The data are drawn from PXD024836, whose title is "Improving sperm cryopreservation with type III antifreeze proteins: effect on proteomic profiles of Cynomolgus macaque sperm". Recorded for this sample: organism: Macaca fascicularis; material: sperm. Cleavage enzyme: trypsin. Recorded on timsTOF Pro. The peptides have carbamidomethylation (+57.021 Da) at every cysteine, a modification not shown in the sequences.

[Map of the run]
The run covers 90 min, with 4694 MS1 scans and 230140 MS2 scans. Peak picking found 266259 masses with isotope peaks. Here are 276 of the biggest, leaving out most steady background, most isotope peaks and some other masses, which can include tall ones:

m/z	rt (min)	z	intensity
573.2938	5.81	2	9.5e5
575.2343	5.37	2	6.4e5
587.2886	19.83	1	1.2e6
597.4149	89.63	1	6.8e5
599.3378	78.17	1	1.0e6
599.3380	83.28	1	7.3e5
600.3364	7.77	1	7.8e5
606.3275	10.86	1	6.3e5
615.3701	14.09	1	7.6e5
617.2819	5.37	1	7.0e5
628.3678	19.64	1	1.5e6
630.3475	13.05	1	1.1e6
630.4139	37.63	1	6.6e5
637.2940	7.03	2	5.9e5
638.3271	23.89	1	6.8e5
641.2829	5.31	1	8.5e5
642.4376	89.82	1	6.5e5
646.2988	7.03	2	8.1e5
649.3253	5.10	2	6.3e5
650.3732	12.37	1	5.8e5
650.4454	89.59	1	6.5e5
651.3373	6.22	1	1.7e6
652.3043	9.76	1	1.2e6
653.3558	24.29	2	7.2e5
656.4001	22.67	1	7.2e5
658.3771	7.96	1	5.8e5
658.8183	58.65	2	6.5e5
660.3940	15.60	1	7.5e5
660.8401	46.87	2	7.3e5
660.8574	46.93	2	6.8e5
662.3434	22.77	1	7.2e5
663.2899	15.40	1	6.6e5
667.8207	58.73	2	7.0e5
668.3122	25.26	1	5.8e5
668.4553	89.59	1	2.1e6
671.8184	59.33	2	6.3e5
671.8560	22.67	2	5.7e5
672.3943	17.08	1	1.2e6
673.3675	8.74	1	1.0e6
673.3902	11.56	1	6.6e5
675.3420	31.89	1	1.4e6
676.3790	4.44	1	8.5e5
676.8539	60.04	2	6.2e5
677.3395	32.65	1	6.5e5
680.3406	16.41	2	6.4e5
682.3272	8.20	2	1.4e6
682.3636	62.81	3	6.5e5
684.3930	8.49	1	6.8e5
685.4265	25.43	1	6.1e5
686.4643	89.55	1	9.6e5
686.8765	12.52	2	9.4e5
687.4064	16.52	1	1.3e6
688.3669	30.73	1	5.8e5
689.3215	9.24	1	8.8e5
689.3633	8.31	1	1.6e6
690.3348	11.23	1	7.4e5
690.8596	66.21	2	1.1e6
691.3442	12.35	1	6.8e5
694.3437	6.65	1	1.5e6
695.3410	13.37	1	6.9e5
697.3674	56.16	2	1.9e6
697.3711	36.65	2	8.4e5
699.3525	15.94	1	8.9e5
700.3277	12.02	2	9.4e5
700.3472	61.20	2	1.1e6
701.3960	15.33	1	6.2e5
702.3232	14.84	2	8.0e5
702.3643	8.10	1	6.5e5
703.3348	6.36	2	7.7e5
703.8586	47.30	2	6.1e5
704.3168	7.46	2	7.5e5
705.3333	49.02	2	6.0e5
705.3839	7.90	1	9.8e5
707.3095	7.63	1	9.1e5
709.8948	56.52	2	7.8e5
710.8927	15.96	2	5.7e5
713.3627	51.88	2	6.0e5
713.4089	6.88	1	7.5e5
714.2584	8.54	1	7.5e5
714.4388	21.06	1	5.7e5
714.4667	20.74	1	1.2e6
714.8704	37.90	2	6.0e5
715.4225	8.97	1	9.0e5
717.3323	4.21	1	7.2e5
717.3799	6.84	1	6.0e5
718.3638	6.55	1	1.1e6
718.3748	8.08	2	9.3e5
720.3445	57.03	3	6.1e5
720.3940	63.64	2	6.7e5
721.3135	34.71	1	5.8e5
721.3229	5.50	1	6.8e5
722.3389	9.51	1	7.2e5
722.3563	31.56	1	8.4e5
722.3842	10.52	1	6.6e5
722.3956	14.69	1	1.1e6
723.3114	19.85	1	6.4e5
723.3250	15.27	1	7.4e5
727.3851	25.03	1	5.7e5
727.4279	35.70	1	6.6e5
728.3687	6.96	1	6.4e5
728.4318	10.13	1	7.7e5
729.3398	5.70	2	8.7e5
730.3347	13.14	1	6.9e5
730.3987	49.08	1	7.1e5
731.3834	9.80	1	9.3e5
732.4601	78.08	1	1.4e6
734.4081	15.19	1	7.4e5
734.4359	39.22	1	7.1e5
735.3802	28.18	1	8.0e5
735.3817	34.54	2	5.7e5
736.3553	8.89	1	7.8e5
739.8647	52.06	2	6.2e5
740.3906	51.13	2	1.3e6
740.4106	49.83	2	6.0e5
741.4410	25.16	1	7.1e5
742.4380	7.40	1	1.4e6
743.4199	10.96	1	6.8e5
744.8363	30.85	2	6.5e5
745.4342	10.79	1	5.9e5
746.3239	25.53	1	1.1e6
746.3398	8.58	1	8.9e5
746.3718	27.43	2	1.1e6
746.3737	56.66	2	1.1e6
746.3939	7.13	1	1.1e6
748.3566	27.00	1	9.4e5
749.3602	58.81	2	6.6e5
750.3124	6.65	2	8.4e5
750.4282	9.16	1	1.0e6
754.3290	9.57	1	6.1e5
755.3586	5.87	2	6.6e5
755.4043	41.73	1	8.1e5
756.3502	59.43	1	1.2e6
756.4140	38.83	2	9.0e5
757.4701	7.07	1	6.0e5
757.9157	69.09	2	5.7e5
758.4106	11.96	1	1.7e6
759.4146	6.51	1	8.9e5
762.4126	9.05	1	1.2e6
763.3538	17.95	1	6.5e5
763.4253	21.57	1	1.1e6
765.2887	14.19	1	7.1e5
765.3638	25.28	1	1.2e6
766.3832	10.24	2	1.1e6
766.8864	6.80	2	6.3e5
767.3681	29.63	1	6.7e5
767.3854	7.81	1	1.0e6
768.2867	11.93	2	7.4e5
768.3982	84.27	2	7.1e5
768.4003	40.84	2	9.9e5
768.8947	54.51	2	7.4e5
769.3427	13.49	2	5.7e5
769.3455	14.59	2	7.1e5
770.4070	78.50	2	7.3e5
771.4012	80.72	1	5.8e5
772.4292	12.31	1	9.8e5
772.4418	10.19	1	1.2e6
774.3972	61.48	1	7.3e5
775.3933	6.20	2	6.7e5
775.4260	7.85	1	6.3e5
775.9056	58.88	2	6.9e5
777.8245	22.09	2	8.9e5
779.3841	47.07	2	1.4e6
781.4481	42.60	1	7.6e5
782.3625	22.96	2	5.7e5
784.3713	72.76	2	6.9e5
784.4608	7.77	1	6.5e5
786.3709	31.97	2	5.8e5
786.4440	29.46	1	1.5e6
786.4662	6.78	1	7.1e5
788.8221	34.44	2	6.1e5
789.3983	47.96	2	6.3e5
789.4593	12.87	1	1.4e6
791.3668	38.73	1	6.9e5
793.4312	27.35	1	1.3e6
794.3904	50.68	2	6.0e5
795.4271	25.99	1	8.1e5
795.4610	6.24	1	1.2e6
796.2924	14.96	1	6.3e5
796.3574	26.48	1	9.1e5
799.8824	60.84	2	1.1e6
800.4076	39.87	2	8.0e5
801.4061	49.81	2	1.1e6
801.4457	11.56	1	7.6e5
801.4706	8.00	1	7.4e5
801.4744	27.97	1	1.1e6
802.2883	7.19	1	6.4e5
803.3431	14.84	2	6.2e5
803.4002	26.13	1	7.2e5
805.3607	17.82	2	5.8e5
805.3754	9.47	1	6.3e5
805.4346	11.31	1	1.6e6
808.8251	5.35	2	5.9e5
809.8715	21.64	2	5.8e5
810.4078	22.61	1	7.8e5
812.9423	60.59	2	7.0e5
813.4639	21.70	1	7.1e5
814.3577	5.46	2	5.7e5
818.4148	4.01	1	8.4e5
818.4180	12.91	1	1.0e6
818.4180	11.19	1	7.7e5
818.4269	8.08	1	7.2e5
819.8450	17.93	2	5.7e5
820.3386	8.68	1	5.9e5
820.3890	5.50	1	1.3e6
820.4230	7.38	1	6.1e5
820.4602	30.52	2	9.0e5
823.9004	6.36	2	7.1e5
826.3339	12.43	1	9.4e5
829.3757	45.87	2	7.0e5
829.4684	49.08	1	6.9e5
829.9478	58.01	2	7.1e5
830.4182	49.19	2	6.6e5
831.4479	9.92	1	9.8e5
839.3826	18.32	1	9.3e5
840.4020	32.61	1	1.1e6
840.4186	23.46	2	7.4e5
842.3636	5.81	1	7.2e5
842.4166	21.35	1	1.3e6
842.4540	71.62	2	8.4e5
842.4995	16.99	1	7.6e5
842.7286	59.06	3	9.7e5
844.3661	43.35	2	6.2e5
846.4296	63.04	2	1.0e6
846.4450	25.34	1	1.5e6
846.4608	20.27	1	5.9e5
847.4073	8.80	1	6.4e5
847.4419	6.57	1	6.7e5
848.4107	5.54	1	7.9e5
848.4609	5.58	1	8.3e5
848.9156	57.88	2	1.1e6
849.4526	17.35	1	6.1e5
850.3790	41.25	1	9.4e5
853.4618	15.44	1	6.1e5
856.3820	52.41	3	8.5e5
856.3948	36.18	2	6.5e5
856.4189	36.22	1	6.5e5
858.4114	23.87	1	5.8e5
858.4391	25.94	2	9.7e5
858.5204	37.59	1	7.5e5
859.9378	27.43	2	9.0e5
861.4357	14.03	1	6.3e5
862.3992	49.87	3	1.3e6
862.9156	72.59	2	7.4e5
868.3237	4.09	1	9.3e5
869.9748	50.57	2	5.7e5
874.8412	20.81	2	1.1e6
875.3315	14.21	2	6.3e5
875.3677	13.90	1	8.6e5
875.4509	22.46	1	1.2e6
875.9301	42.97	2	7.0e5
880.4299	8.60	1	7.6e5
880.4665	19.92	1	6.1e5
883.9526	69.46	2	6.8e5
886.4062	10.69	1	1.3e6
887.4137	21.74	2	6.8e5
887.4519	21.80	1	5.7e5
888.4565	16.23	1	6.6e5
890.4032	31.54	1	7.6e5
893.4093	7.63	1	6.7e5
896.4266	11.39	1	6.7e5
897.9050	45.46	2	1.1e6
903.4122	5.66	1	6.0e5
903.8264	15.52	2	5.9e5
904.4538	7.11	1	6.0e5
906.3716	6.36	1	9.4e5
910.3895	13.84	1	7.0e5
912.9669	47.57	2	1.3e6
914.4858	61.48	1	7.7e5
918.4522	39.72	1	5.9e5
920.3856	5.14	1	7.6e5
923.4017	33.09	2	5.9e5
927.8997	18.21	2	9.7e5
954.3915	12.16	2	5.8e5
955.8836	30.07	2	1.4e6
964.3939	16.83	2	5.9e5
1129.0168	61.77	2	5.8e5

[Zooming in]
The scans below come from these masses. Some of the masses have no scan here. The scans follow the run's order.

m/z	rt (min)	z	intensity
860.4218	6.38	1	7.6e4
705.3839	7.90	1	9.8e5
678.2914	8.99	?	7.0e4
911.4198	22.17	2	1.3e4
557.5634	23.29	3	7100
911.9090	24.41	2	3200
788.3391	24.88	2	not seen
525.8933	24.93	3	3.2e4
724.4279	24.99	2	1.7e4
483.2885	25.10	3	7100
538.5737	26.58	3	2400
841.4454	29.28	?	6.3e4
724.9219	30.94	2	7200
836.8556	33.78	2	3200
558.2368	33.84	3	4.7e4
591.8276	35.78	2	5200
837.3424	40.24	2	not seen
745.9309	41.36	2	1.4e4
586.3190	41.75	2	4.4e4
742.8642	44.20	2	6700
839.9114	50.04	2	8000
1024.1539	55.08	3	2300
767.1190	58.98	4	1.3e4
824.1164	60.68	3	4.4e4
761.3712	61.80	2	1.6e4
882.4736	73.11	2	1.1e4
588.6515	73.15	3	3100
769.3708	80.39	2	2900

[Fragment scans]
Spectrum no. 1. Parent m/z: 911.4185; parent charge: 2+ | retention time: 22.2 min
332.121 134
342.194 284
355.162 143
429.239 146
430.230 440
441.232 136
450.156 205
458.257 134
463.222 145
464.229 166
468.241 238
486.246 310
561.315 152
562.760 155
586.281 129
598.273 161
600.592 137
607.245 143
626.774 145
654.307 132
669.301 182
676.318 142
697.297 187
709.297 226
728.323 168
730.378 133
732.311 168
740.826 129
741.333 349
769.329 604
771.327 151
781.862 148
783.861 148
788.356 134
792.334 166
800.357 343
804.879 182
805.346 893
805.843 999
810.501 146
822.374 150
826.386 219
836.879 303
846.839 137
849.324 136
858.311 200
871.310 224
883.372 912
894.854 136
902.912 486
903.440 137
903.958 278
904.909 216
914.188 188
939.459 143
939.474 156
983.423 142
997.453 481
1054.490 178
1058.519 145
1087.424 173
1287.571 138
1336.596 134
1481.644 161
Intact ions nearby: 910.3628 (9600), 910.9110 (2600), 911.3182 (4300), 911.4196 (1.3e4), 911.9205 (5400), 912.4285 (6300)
Putative peptide: VIESGPDQLNDNEYTK, probability 99%
What each peak is: 654.307 (y5), 769.329 (y6), 883.372 (y7), 562.760 (y9^2+), 1336.596 (y11), 740.826 (y13^2+), 805.346 (y14^2+), 342.194 (b3), 429.239 (b4), 486.246 (b5), 826.386 (b8), 939.474 (b9), 732.311 (y13-NH3^2+), 468.241 (b5-H2O), 458.257 (a5), 902.912 (precursor-NH3^2+), 805.843 (y14^2+ iso1)

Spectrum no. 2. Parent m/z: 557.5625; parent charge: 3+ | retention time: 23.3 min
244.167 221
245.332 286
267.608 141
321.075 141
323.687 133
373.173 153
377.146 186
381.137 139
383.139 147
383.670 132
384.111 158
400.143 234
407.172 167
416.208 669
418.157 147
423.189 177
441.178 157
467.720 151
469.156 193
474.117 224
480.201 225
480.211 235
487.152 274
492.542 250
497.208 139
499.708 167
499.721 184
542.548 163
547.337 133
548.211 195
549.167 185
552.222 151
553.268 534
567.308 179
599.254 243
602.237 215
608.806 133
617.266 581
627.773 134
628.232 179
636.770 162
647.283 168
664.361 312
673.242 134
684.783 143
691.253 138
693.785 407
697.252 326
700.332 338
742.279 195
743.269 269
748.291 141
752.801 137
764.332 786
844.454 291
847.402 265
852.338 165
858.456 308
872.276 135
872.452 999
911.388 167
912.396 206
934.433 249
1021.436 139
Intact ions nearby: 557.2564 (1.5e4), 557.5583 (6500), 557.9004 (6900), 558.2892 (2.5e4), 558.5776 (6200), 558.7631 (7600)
Putative peptide: NT[-18.0106]SDCISFFHGM[+15.9949]EK, probability 35%; else NTS[-18.0106]DCISFFHGM[+15.9949]EK, probability 25%; else NTSD[-18.0106]CISFFHGM[+15.9949]EK, probability 20%
Localization is not certain.
What each peak is (top candidate): 423.189 (y3), 480.211 (y4), 617.266 (y5), 764.332 (y6), 911.388 (y7), 499.721 (y8^2+), 693.785 (y11^2+), 400.143 (b4), 416.208 (y4-CH4SO), 553.268 (y5-CH4SO), 599.254 (y5-H2O), 700.332 (y6-CH4SO), 847.402 (y7-CH4SO), 934.433 (y8-CH4SO), 467.720 (y8-CH4SO^2+), 627.773 (y10-NH3^2+), 684.783 (y11-H2O^2+), 742.279 (b7-H2O), 743.269 (b7-NH3)

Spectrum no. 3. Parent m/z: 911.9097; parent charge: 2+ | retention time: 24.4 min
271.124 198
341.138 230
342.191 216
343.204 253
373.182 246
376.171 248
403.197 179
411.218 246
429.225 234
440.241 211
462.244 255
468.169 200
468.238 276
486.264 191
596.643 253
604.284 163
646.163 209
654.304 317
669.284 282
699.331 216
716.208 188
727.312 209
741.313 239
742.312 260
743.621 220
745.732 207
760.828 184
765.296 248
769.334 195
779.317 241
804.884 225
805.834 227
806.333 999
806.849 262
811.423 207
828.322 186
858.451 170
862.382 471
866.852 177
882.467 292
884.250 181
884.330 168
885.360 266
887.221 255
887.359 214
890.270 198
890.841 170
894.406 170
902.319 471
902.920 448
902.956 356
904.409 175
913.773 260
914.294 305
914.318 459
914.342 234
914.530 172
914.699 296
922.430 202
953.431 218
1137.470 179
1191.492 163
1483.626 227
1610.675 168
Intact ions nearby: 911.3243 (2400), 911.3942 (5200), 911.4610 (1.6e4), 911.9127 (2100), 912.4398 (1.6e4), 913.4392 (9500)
Compared with scan 1, this peptide measures about 0.98 Da heavier. The peaks in common include that scan's y5 and y6. Moved by the same mass, divided by the ion's charge: scan 1's y13^2+ to 741.313, y14^2+ to 805.834.
Putative peptide: VIESGPDQLN[+0.9840]DNEYTK, probability 55%; else VIESGPDQ[+0.9840]LNDNEYTK, probability 10%
Localization is not certain.
What each peak is (top candidate): 411.218 (y3), 654.304 (y5), 769.334 (y6), 669.284 (y11^2+), 741.313 (y13^2+), 1610.675 (y14), 805.834 (y14^2+), 862.382 (y15^2+), 429.225 (b4), 486.264 (b5), 468.238 (b5-H2O), 922.430 (b9-NH3), 902.920 (precursor-H2O^2+)

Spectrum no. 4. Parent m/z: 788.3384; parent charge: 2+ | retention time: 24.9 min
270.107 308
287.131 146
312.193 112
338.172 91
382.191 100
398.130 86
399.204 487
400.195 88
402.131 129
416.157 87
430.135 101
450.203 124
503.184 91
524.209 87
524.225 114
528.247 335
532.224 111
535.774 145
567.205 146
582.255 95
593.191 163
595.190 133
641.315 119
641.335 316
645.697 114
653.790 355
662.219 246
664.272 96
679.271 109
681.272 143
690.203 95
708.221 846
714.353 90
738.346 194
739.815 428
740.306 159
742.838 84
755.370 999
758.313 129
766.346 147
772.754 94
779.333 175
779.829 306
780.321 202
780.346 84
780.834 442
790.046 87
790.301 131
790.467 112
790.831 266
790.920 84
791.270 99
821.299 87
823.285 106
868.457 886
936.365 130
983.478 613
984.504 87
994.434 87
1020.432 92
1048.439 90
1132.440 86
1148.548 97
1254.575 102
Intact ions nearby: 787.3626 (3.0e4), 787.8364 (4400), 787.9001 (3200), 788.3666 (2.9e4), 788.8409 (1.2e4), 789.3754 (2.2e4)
Putative peptide: PGDCYDINLESHR, probability 99%
What each peak is: 399.204 (y3), 528.247 (y4), 641.335 (y5), 755.370 (y6), 868.457 (y7), 983.478 (y8), 653.790 (y10^2+), 739.815 (y12^2+), 270.107 (b3), 430.135 (b4), 593.191 (b5), 708.221 (b6), 821.299 (b7), 1048.439 (b9), 738.346 (y6-NH3), 690.203 (b6-H2O), 1020.432 (a9), 779.333 (precursor-H2O^2+), 779.829 (precursor-NH3^2+)

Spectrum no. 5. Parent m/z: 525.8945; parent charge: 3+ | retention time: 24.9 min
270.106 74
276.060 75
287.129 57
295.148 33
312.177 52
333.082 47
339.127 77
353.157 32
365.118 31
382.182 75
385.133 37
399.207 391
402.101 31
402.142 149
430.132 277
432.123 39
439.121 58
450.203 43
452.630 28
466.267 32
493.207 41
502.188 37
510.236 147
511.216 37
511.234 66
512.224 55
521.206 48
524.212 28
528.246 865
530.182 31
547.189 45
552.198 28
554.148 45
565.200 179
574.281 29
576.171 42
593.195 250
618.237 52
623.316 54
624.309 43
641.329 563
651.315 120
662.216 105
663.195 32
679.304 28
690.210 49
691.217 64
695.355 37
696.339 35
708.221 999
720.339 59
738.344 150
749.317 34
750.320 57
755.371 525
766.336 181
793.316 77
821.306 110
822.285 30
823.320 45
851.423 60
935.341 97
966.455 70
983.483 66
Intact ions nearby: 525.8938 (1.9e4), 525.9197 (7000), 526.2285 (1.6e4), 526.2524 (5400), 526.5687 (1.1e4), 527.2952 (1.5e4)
Same neutral mass as scan 4, at another charge and at about the same time. Shared peaks include scan 4's b5, b6, b7, y3, y4, y5, y6 and y8.
Putative peptide: PGDCYDINLESHR, probability 99%
What each peak is: 312.177 (y2), 399.207 (y3), 528.246 (y4), 641.329 (y5), 755.371 (y6), 983.483 (y8), 270.106 (b3), 430.132 (b4), 593.195 (b5), 708.221 (b6), 821.306 (b7), 935.341 (b8), 295.148 (y2-NH3), 382.182 (y3-NH3), 510.236 (y4-H2O), 511.216 (y4-NH3), 623.316 (y5-H2O), 624.309 (y5-NH3), 738.344 (y6-NH3), 851.423 (y7-NH3), 966.455 (y8-NH3), 690.210 (b6-H2O), 402.142 (a4), 565.200 (a5), 276.060 (internal DC), 333.082 (internal GDC), 439.121 (internal DCY), 554.148 (internal DCYD)

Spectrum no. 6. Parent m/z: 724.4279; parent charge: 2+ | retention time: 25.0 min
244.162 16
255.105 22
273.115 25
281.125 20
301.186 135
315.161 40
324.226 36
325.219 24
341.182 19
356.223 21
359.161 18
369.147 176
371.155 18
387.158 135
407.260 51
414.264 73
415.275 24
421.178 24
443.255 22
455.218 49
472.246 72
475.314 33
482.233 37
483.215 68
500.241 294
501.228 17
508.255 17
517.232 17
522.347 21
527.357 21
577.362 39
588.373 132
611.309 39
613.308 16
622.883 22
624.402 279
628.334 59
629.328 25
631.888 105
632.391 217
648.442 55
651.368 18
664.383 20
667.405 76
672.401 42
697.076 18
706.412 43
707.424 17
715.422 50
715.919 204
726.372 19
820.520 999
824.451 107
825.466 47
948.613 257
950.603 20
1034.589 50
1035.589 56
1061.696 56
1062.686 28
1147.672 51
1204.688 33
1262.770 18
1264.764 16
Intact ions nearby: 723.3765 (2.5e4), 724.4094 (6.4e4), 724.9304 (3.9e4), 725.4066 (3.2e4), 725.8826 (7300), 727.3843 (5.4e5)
Putative peptide: NASNLKPVPLIGPK, probability 99%
What each peak is: 244.162 (y2), 301.186 (y3), 414.264 (y4), 624.402 (y6), 820.520 (y8), 948.613 (y9), 1061.696 (y10), 588.373 (y11^2+), 1262.770 (y12), 631.888 (y12^2+), 667.405 (y13^2+), 273.115 (b3), 387.158 (b4), 500.241 (b5), 628.334 (b6), 824.451 (b8), 1034.589 (b10), 1147.672 (b11), 1204.688 (b12), 651.368 (b13^2+), 622.883 (y12-H2O^2+), 255.105 (b3-H2O), 369.147 (b4-H2O), 482.233 (b5-H2O), 483.215 (b5-NH3), 611.309 (b6-NH3), 359.161 (a4), 472.246 (a5), 715.422 (precursor-H2O^2+), 715.919 (precursor-NH3^2+), 315.161 (internal SNL), 324.226 (internal PLI), 325.219 (internal KPV), 356.223 (internal NLK), 407.260 (internal PVPL), 443.255 (internal SNLK), 577.362 (internal PVPLIG), 1035.589 (b10 iso1)

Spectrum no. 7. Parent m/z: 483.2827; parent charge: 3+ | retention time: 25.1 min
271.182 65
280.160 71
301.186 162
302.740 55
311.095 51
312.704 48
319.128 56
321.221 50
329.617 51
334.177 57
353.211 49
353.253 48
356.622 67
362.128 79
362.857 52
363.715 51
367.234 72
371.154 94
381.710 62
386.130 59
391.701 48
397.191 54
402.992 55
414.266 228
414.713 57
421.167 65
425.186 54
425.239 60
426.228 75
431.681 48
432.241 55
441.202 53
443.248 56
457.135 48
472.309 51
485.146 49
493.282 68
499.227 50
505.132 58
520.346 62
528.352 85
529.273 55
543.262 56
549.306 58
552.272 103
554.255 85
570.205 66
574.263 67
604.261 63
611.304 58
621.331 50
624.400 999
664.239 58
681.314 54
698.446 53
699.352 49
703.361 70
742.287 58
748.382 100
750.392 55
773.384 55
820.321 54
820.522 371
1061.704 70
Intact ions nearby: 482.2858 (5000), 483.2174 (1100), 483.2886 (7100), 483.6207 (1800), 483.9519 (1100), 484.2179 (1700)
The same neutral mass as scan 6, at another charge and at about the same time. Recurring here: that scan's y3, y4, y6, y8 and y10.
Putative peptide: NASNLKPVPLIGPK, probability 90%
What each peak is: 301.186 (y3), 414.266 (y4), 624.400 (y6), 312.704 (y6^2+), 820.522 (y8), 1061.704 (y10), 611.304 (b6-NH3), 520.346 (internal PVPLI)

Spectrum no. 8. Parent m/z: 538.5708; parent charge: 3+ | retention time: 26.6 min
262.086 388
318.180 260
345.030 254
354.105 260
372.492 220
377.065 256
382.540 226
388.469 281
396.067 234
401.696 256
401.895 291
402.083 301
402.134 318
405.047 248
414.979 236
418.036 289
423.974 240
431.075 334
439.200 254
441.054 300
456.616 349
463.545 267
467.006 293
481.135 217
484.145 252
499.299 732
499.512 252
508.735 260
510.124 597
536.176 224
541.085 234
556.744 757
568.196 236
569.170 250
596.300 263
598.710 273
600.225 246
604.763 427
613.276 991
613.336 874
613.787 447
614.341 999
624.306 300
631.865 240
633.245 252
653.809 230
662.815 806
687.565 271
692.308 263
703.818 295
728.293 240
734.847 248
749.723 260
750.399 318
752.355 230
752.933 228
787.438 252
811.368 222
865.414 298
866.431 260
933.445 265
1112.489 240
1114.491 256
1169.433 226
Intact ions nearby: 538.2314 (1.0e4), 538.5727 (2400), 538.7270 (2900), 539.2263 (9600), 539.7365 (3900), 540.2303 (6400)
Putative peptide: CEVLSCDHNGGLPR, probability 90%
What each peak is: 499.299 (y5), 613.336 (y6), 750.399 (y7), 865.414 (y8), 1112.489 (y10), 556.744 (y10^2+), 613.276 (y11^2+), 662.815 (y12^2+), 596.300 (y6-NH3), 604.763 (y11-NH3^2+), 653.809 (y12-H2O^2+), 262.086 (a2)

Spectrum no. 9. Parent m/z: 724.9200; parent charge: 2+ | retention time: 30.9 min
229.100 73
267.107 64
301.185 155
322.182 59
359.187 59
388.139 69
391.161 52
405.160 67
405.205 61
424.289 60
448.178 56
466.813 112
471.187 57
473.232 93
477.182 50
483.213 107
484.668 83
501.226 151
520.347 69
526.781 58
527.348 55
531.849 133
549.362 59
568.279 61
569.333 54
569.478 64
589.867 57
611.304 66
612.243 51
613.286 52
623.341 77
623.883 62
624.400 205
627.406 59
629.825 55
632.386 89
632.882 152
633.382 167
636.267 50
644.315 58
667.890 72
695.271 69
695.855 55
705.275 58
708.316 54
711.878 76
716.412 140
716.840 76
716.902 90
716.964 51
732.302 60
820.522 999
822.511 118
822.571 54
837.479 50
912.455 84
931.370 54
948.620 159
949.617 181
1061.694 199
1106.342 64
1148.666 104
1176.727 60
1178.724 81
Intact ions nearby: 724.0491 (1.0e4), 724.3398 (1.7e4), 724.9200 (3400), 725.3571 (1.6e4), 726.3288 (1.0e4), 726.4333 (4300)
Against scan 6, this peptide measures about 0.98 Da heavier. The peaks in common include scan 6's y3, y6, y8, y9 and y10. Moved by the same mass, divided by the ion's charge: scan 6's b4 to 388.139, b5 to 501.226, b11 to 1148.666, y12^2+ to 632.386, y13^2+ to 667.890.
Putative peptide: NASN[+0.9840]LKPVPLIGPK, probability 95%
What each peak is: 301.185 (y3), 527.348 (y5), 624.400 (y6), 820.522 (y8), 948.620 (y9), 1061.694 (y10), 1176.727 (y11), 632.386 (y12^2+), 667.890 (y13^2+), 388.139 (b4), 501.226 (b5), 1148.666 (b11), 623.883 (y12-NH3^2+), 483.213 (b5-H2O), 611.304 (b6-H2O), 473.232 (a5), 716.412 (precursor-NH3^2+), 520.347 (internal PVPLI), 949.617 (y9 iso1)

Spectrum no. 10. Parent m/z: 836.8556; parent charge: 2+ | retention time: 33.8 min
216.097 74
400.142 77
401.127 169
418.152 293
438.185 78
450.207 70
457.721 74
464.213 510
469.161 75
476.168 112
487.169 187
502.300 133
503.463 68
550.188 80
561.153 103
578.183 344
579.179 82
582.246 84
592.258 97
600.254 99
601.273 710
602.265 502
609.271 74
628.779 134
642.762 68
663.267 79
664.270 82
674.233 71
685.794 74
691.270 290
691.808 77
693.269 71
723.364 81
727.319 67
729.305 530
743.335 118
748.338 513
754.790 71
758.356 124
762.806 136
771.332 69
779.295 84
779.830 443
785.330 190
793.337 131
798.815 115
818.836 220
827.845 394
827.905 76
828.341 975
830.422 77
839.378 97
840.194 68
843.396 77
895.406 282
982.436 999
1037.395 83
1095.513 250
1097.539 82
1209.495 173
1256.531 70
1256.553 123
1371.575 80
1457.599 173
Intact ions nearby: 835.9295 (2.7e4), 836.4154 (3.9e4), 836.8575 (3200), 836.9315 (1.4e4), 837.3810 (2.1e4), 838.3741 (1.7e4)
Putative peptide: NTSDCISFFHGMEK, probability 99%
What each peak is: 464.213 (y4), 601.273 (y5), 748.338 (y6), 895.406 (y7), 982.436 (y8), 1095.513 (y9), 685.794 (y11^2+), 1457.599 (y12), 729.305 (y12^2+), 779.830 (y13^2+), 216.097 (b2), 418.152 (b4), 578.183 (b5), 691.270 (b6), 1209.495 (b10), 771.332 (y13-NH3^2+), 400.142 (b4-H2O), 401.127 (b4-NH3), 561.153 (b5-NH3), 674.233 (b6-NH3), 754.790 (b13-H2O^2+), 550.188 (a5), 663.267 (a6), 827.845 (precursor-H2O^2+), 828.341 (precursor-NH3^2+)

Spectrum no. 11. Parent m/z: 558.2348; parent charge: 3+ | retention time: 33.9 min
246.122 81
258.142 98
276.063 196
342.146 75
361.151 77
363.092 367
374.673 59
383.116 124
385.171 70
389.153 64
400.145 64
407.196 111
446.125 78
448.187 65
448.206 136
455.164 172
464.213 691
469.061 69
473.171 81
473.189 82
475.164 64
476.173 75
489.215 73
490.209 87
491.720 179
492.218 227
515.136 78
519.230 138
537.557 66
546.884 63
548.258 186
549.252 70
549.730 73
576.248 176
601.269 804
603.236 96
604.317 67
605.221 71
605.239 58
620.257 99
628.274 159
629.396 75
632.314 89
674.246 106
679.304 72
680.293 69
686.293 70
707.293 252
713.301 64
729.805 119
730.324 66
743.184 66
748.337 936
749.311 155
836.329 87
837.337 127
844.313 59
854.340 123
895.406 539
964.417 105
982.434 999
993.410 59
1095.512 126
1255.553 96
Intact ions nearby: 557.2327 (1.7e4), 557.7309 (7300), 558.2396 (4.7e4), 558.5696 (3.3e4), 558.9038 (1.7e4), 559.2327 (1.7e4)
The same neutral mass as scan 10, in a different charge state and at about the same time. Recurring here: scan 10's y4, y5, y6, y7, y8 and y9.
Putative peptide: NTSDCISFFHGMEK, probability 99%
What each peak is: 407.196 (y3), 464.213 (y4), 601.269 (y5), 748.337 (y6), 374.673 (y6^2+), 895.406 (y7), 448.206 (y7^2+), 982.434 (y8), 491.720 (y8^2+), 1095.512 (y9), 548.258 (y9^2+), 1255.553 (y10), 628.274 (y10^2+), 605.239 (b10^2+), 258.142 (y2-H2O), 730.324 (y6-H2O), 964.417 (y8-H2O), 400.145 (b4-H2O), 674.246 (b6-NH3), 276.063 (internal DC), 361.151 (internal CIS), 363.092 (internal SDC), 455.164 (internal HGME), 473.189 (internal FHGM), 476.173 (internal SDCI), 489.215 (internal FFHG), 519.230 (internal SFFH)

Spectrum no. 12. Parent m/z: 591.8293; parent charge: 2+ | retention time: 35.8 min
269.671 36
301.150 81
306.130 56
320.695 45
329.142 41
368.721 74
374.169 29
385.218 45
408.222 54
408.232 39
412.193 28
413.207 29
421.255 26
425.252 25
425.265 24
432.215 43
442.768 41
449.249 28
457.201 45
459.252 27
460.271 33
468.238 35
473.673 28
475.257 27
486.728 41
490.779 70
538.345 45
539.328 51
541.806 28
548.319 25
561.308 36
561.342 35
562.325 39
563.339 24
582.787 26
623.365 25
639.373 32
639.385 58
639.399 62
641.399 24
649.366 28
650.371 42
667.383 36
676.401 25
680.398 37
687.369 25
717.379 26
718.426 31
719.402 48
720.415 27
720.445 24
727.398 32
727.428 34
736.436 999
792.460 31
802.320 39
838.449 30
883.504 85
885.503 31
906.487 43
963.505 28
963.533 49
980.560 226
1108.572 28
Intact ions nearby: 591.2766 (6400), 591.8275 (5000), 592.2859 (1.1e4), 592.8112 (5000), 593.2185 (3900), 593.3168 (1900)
Putative peptide: TTPFPTIHLR, probability 99%
What each peak is: 425.265 (y3), 538.345 (y4), 639.399 (y5), 736.436 (y6), 368.721 (y6^2+), 883.504 (y7), 980.560 (y8), 490.779 (y8^2+), 408.232 (y3-NH3), 718.426 (y6-H2O), 719.402 (y6-NH3), 963.533 (y8-NH3), 449.249 (internal PTIH), 562.325 (internal PTIHL)

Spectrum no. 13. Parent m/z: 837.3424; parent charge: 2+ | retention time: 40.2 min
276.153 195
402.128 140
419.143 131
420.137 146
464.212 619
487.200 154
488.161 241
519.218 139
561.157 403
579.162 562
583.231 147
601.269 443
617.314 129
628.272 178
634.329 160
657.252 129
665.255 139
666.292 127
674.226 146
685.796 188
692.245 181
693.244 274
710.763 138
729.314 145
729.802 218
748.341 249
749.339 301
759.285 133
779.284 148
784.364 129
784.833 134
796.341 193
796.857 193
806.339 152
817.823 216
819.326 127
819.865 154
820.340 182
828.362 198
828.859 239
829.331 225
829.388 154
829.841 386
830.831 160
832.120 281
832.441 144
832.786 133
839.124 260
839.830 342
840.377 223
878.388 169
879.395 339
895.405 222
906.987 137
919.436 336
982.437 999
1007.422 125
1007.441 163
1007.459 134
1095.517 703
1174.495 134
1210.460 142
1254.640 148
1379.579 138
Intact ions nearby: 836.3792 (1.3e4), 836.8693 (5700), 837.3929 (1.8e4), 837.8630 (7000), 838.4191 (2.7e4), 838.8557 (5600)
Against scan 10, this peptide measures about 0.97 Da heavier. Shared peaks include scan 10's y4, y5, y6, y7, y8, y9, y11^2+ and y12^2+. Moved by the same mass: scan 10's b5 to 579.162, b6 to 692.245, b10 to 1210.460.
Putative peptide: N[+0.9840]TSDCISFFHGMEK, probability 99%
What each peak is: 276.153 (y2), 464.212 (y4), 601.269 (y5), 748.341 (y6), 895.405 (y7), 982.437 (y8), 1095.517 (y9), 628.272 (y10^2+), 685.796 (y11^2+), 729.314 (y12^2+), 419.143 (b4), 579.162 (b5), 692.245 (b6), 779.284 (b7), 1210.460 (b10), 878.388 (y7-NH3), 561.157 (b5-H2O), 674.226 (b6-H2O)

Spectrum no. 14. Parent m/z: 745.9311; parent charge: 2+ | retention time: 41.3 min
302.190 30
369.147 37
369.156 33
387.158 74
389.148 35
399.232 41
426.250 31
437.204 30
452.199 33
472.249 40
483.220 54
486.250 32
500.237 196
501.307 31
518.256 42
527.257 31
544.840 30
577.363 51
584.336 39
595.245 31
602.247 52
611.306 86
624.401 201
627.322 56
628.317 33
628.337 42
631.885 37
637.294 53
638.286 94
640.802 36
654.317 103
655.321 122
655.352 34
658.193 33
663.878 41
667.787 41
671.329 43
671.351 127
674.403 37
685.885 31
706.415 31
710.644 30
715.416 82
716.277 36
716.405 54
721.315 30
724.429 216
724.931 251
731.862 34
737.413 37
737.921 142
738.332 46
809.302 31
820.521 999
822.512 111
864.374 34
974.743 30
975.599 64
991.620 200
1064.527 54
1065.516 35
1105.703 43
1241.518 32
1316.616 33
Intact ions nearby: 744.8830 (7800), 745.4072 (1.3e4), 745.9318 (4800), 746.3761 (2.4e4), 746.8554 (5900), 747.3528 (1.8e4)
Putative peptide: NASNLK[+43.0058]PVPLIGPK, probability 40%
What each peak is: 624.401 (y6), 820.521 (y8), 991.620 (y9), 387.158 (b4), 500.237 (b5), 369.147 (b4-H2O), 483.220 (b5-NH3), 654.317 (b6-NH3), 663.878 (b13-H2O^2+), 472.249 (a5), 737.413 (precursor-NH3^2+), 399.232 (internal NLK[+43.0058]), 577.363 (internal PVPLIG)

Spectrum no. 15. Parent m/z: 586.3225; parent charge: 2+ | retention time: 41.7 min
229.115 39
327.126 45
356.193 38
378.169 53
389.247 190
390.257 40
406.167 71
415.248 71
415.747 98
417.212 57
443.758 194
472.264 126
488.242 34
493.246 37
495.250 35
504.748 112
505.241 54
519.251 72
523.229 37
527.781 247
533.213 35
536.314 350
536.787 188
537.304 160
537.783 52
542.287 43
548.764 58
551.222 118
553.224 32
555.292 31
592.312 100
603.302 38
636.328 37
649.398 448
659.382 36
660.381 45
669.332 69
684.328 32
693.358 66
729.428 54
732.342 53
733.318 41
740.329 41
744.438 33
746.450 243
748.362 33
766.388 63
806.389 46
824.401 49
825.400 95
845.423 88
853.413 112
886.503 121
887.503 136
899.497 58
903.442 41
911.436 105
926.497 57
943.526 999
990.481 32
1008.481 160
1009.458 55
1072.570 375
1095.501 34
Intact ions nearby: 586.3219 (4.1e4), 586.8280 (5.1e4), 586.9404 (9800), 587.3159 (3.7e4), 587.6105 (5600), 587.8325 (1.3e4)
Putative peptide: VEGGT[-18.0106]PLFTLR, probability 90%
What each peak is: 389.247 (y3), 536.314 (y4), 649.398 (y5), 746.450 (y6), 415.248 (y7^2+), 886.503 (y8), 443.758 (y8^2+), 943.526 (y9), 472.264 (y9^2+), 1072.570 (y10), 536.787 (y10^2+), 229.115 (b2), 636.328 (b7), 729.428 (y6-NH3), 926.497 (y9-NH3), 527.781 (y10-H2O^2+), 505.241 (b6-H2O), 327.126 (internal EGGT[-18.0106]), 887.503 (y8 iso1)

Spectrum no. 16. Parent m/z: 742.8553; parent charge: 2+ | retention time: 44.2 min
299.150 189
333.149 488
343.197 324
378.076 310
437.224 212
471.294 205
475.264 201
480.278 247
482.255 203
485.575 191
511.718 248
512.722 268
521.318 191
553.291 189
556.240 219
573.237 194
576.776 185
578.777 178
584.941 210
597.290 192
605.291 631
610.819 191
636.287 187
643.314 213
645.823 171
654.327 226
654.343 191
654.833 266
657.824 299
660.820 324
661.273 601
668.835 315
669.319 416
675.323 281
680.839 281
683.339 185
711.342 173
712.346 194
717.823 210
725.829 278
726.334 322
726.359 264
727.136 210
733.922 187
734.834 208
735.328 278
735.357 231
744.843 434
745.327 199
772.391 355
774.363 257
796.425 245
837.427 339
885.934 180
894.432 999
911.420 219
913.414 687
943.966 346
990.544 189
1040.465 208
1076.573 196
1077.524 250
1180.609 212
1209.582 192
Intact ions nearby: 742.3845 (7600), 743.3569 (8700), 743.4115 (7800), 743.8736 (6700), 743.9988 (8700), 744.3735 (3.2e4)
Putative peptide: FQGLQHLLCTHM, probability 98%
What each peak is: 661.273 (y5), 774.363 (y6), 911.420 (y7), 576.776 (y9^2+), 1209.582 (y10), 605.291 (y10^2+), 669.319 (y11^2+), 333.149 (b3), 711.342 (b6), 511.718 (y8-NH3^2+), 660.820 (y11-NH3^2+), 1180.609 (b10-H2O)

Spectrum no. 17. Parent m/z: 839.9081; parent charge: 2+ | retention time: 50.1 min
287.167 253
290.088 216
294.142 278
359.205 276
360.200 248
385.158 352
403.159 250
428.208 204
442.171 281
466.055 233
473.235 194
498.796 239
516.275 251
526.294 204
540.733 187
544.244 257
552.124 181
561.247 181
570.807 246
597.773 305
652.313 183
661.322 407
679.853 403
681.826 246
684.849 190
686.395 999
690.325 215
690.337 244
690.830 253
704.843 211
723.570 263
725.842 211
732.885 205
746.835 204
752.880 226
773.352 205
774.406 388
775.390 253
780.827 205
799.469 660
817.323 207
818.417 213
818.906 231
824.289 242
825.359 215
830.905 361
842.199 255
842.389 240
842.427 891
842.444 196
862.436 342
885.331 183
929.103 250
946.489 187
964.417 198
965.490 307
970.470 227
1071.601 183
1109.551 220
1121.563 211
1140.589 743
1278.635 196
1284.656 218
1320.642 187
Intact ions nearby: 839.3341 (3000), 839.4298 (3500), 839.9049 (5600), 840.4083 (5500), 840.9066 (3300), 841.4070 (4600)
Putative peptide: no reliable match

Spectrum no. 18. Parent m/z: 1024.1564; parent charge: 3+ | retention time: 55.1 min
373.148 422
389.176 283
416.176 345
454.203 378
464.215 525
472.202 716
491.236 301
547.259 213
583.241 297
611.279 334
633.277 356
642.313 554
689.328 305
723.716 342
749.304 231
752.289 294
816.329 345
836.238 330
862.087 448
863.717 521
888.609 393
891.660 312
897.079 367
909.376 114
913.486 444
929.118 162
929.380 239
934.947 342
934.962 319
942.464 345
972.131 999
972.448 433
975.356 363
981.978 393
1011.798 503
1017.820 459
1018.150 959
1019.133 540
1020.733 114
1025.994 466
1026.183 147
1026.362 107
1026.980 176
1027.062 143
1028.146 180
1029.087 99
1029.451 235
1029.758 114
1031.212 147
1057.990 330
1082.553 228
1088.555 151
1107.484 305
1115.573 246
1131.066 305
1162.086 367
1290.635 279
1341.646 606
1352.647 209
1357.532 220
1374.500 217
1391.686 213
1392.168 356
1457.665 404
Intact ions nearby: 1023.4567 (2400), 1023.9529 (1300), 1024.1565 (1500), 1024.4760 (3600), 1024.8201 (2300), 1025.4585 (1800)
Putative peptide: GVMTTGSDTGLSVIQAHDVQN[+0.9840]PLHFGEMK, probability 25%; else GVMTTGSDTGLSVIQAHDVQNPLHFGEMK selected as M+1, probability 15%; else GVMTTGSDTGLSVIQAHDVQ[+0.9840]NPLHFGEMK, probability 15%; else GVMTTGSDTGLSVIQ[+0.9840]AHDVQNPLHFGEMK, probability 15%
What each peak is (top candidate): 464.215 (y4), 611.279 (y5), 1025.994 (y18^2+), 1082.553 (y19^2+), 1341.646 (y25^2+), 1392.168 (y26^2+), 1457.665 (y27^2+), 389.176 (b4), 547.259 (b6), 749.304 (b8), 1107.484 (b12), 1162.086 (b23^2+), 642.313 (y11-NH3^2+), 1018.150 (precursor-H2O^3+)

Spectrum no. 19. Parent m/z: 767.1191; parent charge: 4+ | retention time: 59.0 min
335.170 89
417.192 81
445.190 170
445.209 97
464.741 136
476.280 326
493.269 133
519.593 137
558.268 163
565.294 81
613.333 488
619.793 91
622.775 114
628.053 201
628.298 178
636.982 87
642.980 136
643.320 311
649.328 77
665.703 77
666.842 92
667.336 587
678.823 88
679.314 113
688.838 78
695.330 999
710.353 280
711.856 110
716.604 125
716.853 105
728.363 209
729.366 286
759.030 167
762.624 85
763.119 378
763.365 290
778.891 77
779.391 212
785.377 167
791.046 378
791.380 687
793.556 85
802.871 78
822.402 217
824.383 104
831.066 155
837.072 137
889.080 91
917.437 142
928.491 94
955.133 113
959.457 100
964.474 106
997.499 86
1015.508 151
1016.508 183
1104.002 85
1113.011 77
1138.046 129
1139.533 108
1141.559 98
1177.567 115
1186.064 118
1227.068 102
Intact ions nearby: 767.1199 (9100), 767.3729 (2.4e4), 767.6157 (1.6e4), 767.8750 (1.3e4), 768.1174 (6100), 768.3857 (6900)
Putative peptide: unknown

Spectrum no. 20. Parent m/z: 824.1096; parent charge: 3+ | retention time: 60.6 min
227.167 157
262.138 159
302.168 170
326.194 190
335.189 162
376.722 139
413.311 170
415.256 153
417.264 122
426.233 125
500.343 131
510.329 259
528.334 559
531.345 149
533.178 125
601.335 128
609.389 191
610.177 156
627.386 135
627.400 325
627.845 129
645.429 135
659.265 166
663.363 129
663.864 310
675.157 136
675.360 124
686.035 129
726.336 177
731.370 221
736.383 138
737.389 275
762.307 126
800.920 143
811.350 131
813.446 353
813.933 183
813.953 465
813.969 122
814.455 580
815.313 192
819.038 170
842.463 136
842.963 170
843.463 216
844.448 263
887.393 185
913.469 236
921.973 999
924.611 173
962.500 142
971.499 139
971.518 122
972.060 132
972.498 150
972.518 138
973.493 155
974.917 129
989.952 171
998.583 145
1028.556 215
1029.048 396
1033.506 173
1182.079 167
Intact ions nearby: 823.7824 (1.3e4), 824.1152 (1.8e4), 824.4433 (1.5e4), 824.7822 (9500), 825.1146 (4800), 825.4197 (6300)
Putative peptide: HQPAPIILQQQALPDLLSGTSDK, probability 55%; else STLILVCGPPPLIQTAAHPNLEK selected as M+1, probability 20%
The fragments do not clearly separate these candidates.
What each peak is (top candidate): 262.138 (y2), 800.920 (y15^2+), 998.583 (b9), 627.845 (b11^2+), 663.363 (b12^2+)

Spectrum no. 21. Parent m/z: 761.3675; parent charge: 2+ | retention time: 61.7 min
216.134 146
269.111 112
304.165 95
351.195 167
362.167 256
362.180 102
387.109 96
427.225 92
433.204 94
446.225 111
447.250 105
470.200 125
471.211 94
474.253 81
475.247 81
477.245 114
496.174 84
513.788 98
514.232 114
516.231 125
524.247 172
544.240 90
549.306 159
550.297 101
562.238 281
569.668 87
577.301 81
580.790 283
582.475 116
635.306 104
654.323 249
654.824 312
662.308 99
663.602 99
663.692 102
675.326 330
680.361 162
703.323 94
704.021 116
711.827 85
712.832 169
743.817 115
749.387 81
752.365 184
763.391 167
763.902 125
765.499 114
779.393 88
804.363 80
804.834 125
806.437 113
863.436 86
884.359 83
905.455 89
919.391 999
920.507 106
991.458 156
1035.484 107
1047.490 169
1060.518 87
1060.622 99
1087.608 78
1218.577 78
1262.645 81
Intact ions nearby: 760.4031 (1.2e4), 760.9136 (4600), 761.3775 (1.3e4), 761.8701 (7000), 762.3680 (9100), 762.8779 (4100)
Putative peptide: VDFLKDEIEEER, probability 99%
What each peak is: 304.165 (y2), 433.204 (y3), 562.238 (y4), 675.326 (y5), 804.363 (y6), 919.391 (y7), 1047.490 (y8), 524.247 (y8^2+), 580.790 (y9^2+), 654.323 (y10^2+), 711.827 (y11^2+), 362.167 (b3), 475.247 (b4), 1218.577 (b10), 544.240 (y4-H2O), 703.323 (y11-NH3^2+), 752.365 (precursor-H2O^2+), 654.824 (y10^2+ iso1)

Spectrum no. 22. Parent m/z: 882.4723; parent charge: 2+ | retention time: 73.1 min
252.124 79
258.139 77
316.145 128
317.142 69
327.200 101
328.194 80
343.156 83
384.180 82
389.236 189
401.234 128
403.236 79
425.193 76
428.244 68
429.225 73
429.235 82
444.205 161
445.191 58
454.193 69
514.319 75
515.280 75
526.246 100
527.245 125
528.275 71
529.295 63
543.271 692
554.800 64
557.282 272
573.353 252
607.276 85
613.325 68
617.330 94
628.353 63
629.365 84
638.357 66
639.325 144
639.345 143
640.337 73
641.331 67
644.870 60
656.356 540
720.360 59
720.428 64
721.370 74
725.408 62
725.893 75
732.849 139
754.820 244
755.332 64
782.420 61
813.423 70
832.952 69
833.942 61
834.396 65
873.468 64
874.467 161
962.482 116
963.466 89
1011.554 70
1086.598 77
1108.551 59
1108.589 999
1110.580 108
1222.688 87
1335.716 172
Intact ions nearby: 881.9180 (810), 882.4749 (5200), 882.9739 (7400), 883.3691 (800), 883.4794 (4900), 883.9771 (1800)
Putative peptide: VTDINLPQYFAIIEK, probability 99%
What each peak is: 389.236 (y3), 573.353 (y5), 720.428 (y6), 1011.554 (y8), 1108.589 (y9), 554.800 (y9^2+), 1335.716 (y11), 782.420 (y13^2+), 832.952 (y14^2+), 316.145 (b3), 429.235 (b4), 543.271 (b5), 656.356 (b6), 258.139 (y2-H2O), 526.246 (b5-NH3), 638.357 (b6-H2O), 639.325 (b6-NH3), 401.234 (a4), 515.280 (a5), 873.468 (precursor-H2O^2+), 343.156 (internal DIN), 444.205 (internal TDIN)

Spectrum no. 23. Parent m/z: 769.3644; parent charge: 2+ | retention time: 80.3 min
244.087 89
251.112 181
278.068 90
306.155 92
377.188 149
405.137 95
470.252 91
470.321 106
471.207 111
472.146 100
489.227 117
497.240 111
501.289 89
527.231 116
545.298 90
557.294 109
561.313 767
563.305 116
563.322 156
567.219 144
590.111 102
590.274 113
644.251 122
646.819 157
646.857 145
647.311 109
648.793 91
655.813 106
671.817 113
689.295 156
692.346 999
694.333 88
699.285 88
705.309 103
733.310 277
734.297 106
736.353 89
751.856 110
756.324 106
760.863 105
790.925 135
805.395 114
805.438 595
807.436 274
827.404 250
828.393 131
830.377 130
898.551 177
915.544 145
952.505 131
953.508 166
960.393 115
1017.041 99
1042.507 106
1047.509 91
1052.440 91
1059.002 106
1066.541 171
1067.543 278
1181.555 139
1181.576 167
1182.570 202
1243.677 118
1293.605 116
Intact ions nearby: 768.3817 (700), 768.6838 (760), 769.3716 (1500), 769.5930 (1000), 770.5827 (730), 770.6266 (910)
Putative peptide: DLQDNFLMALAMR, probability 90%
What each peak is: 306.155 (y2), 377.188 (y3), 561.313 (y5), 692.346 (y6), 805.438 (y7), 952.505 (y8), 1066.541 (y9), 1181.576 (y10), 733.310 (b6), 646.819 (y11-NH3^2+), 828.393 (b7-H2O), 960.393 (b8-NH3), 760.863 (precursor-NH3^2+), 1182.570 (y10 iso1)

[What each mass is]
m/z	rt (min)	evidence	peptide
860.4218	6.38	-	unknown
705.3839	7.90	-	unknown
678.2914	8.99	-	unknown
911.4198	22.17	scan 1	VIESGPDQLNDNEYTK
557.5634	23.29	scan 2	NT[-18.0106]SDCISFFHGM[+15.9949]EK (site uncertain)
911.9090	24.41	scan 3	VIESGPDQLN[+0.9840]DNEYTK (uncertain)
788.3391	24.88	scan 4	PGDCYDINLESHR
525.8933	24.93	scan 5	PGDCYDINLESHR
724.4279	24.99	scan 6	NASNLKPVPLIGPK
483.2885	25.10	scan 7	NASNLKPVPLIGPK
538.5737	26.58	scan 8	CEVLSCDHNGGLPR
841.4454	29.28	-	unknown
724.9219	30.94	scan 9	NASN[+0.9840]LKPVPLIGPK
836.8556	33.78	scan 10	NTSDCISFFHGMEK
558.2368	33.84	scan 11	NTSDCISFFHGMEK
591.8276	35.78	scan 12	TTPFPTIHLR
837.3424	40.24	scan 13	N[+0.9840]TSDCISFFHGMEK
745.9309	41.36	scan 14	NASNLK[+43.0058]PVPLIGPK (only a guess)
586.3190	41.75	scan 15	VEGGT[-18.0106]PLFTLR
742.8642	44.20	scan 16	FQGLQHLLCTHM
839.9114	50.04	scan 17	unknown
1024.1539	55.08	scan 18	GVMTTGSDTGLSVIQAHDVQN[+0.9840]PLHFGEMK (only a guess)
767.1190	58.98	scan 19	unknown
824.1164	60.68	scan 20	HQPAPIILQQQALPDLLSGTSDK (uncertain)
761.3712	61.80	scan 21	VDFLKDEIEEER
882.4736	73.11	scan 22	VTDINLPQYFAIIEK
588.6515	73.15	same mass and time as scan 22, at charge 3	VTDINLPQYFAIIEK
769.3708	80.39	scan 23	DLQDNFLMALAMR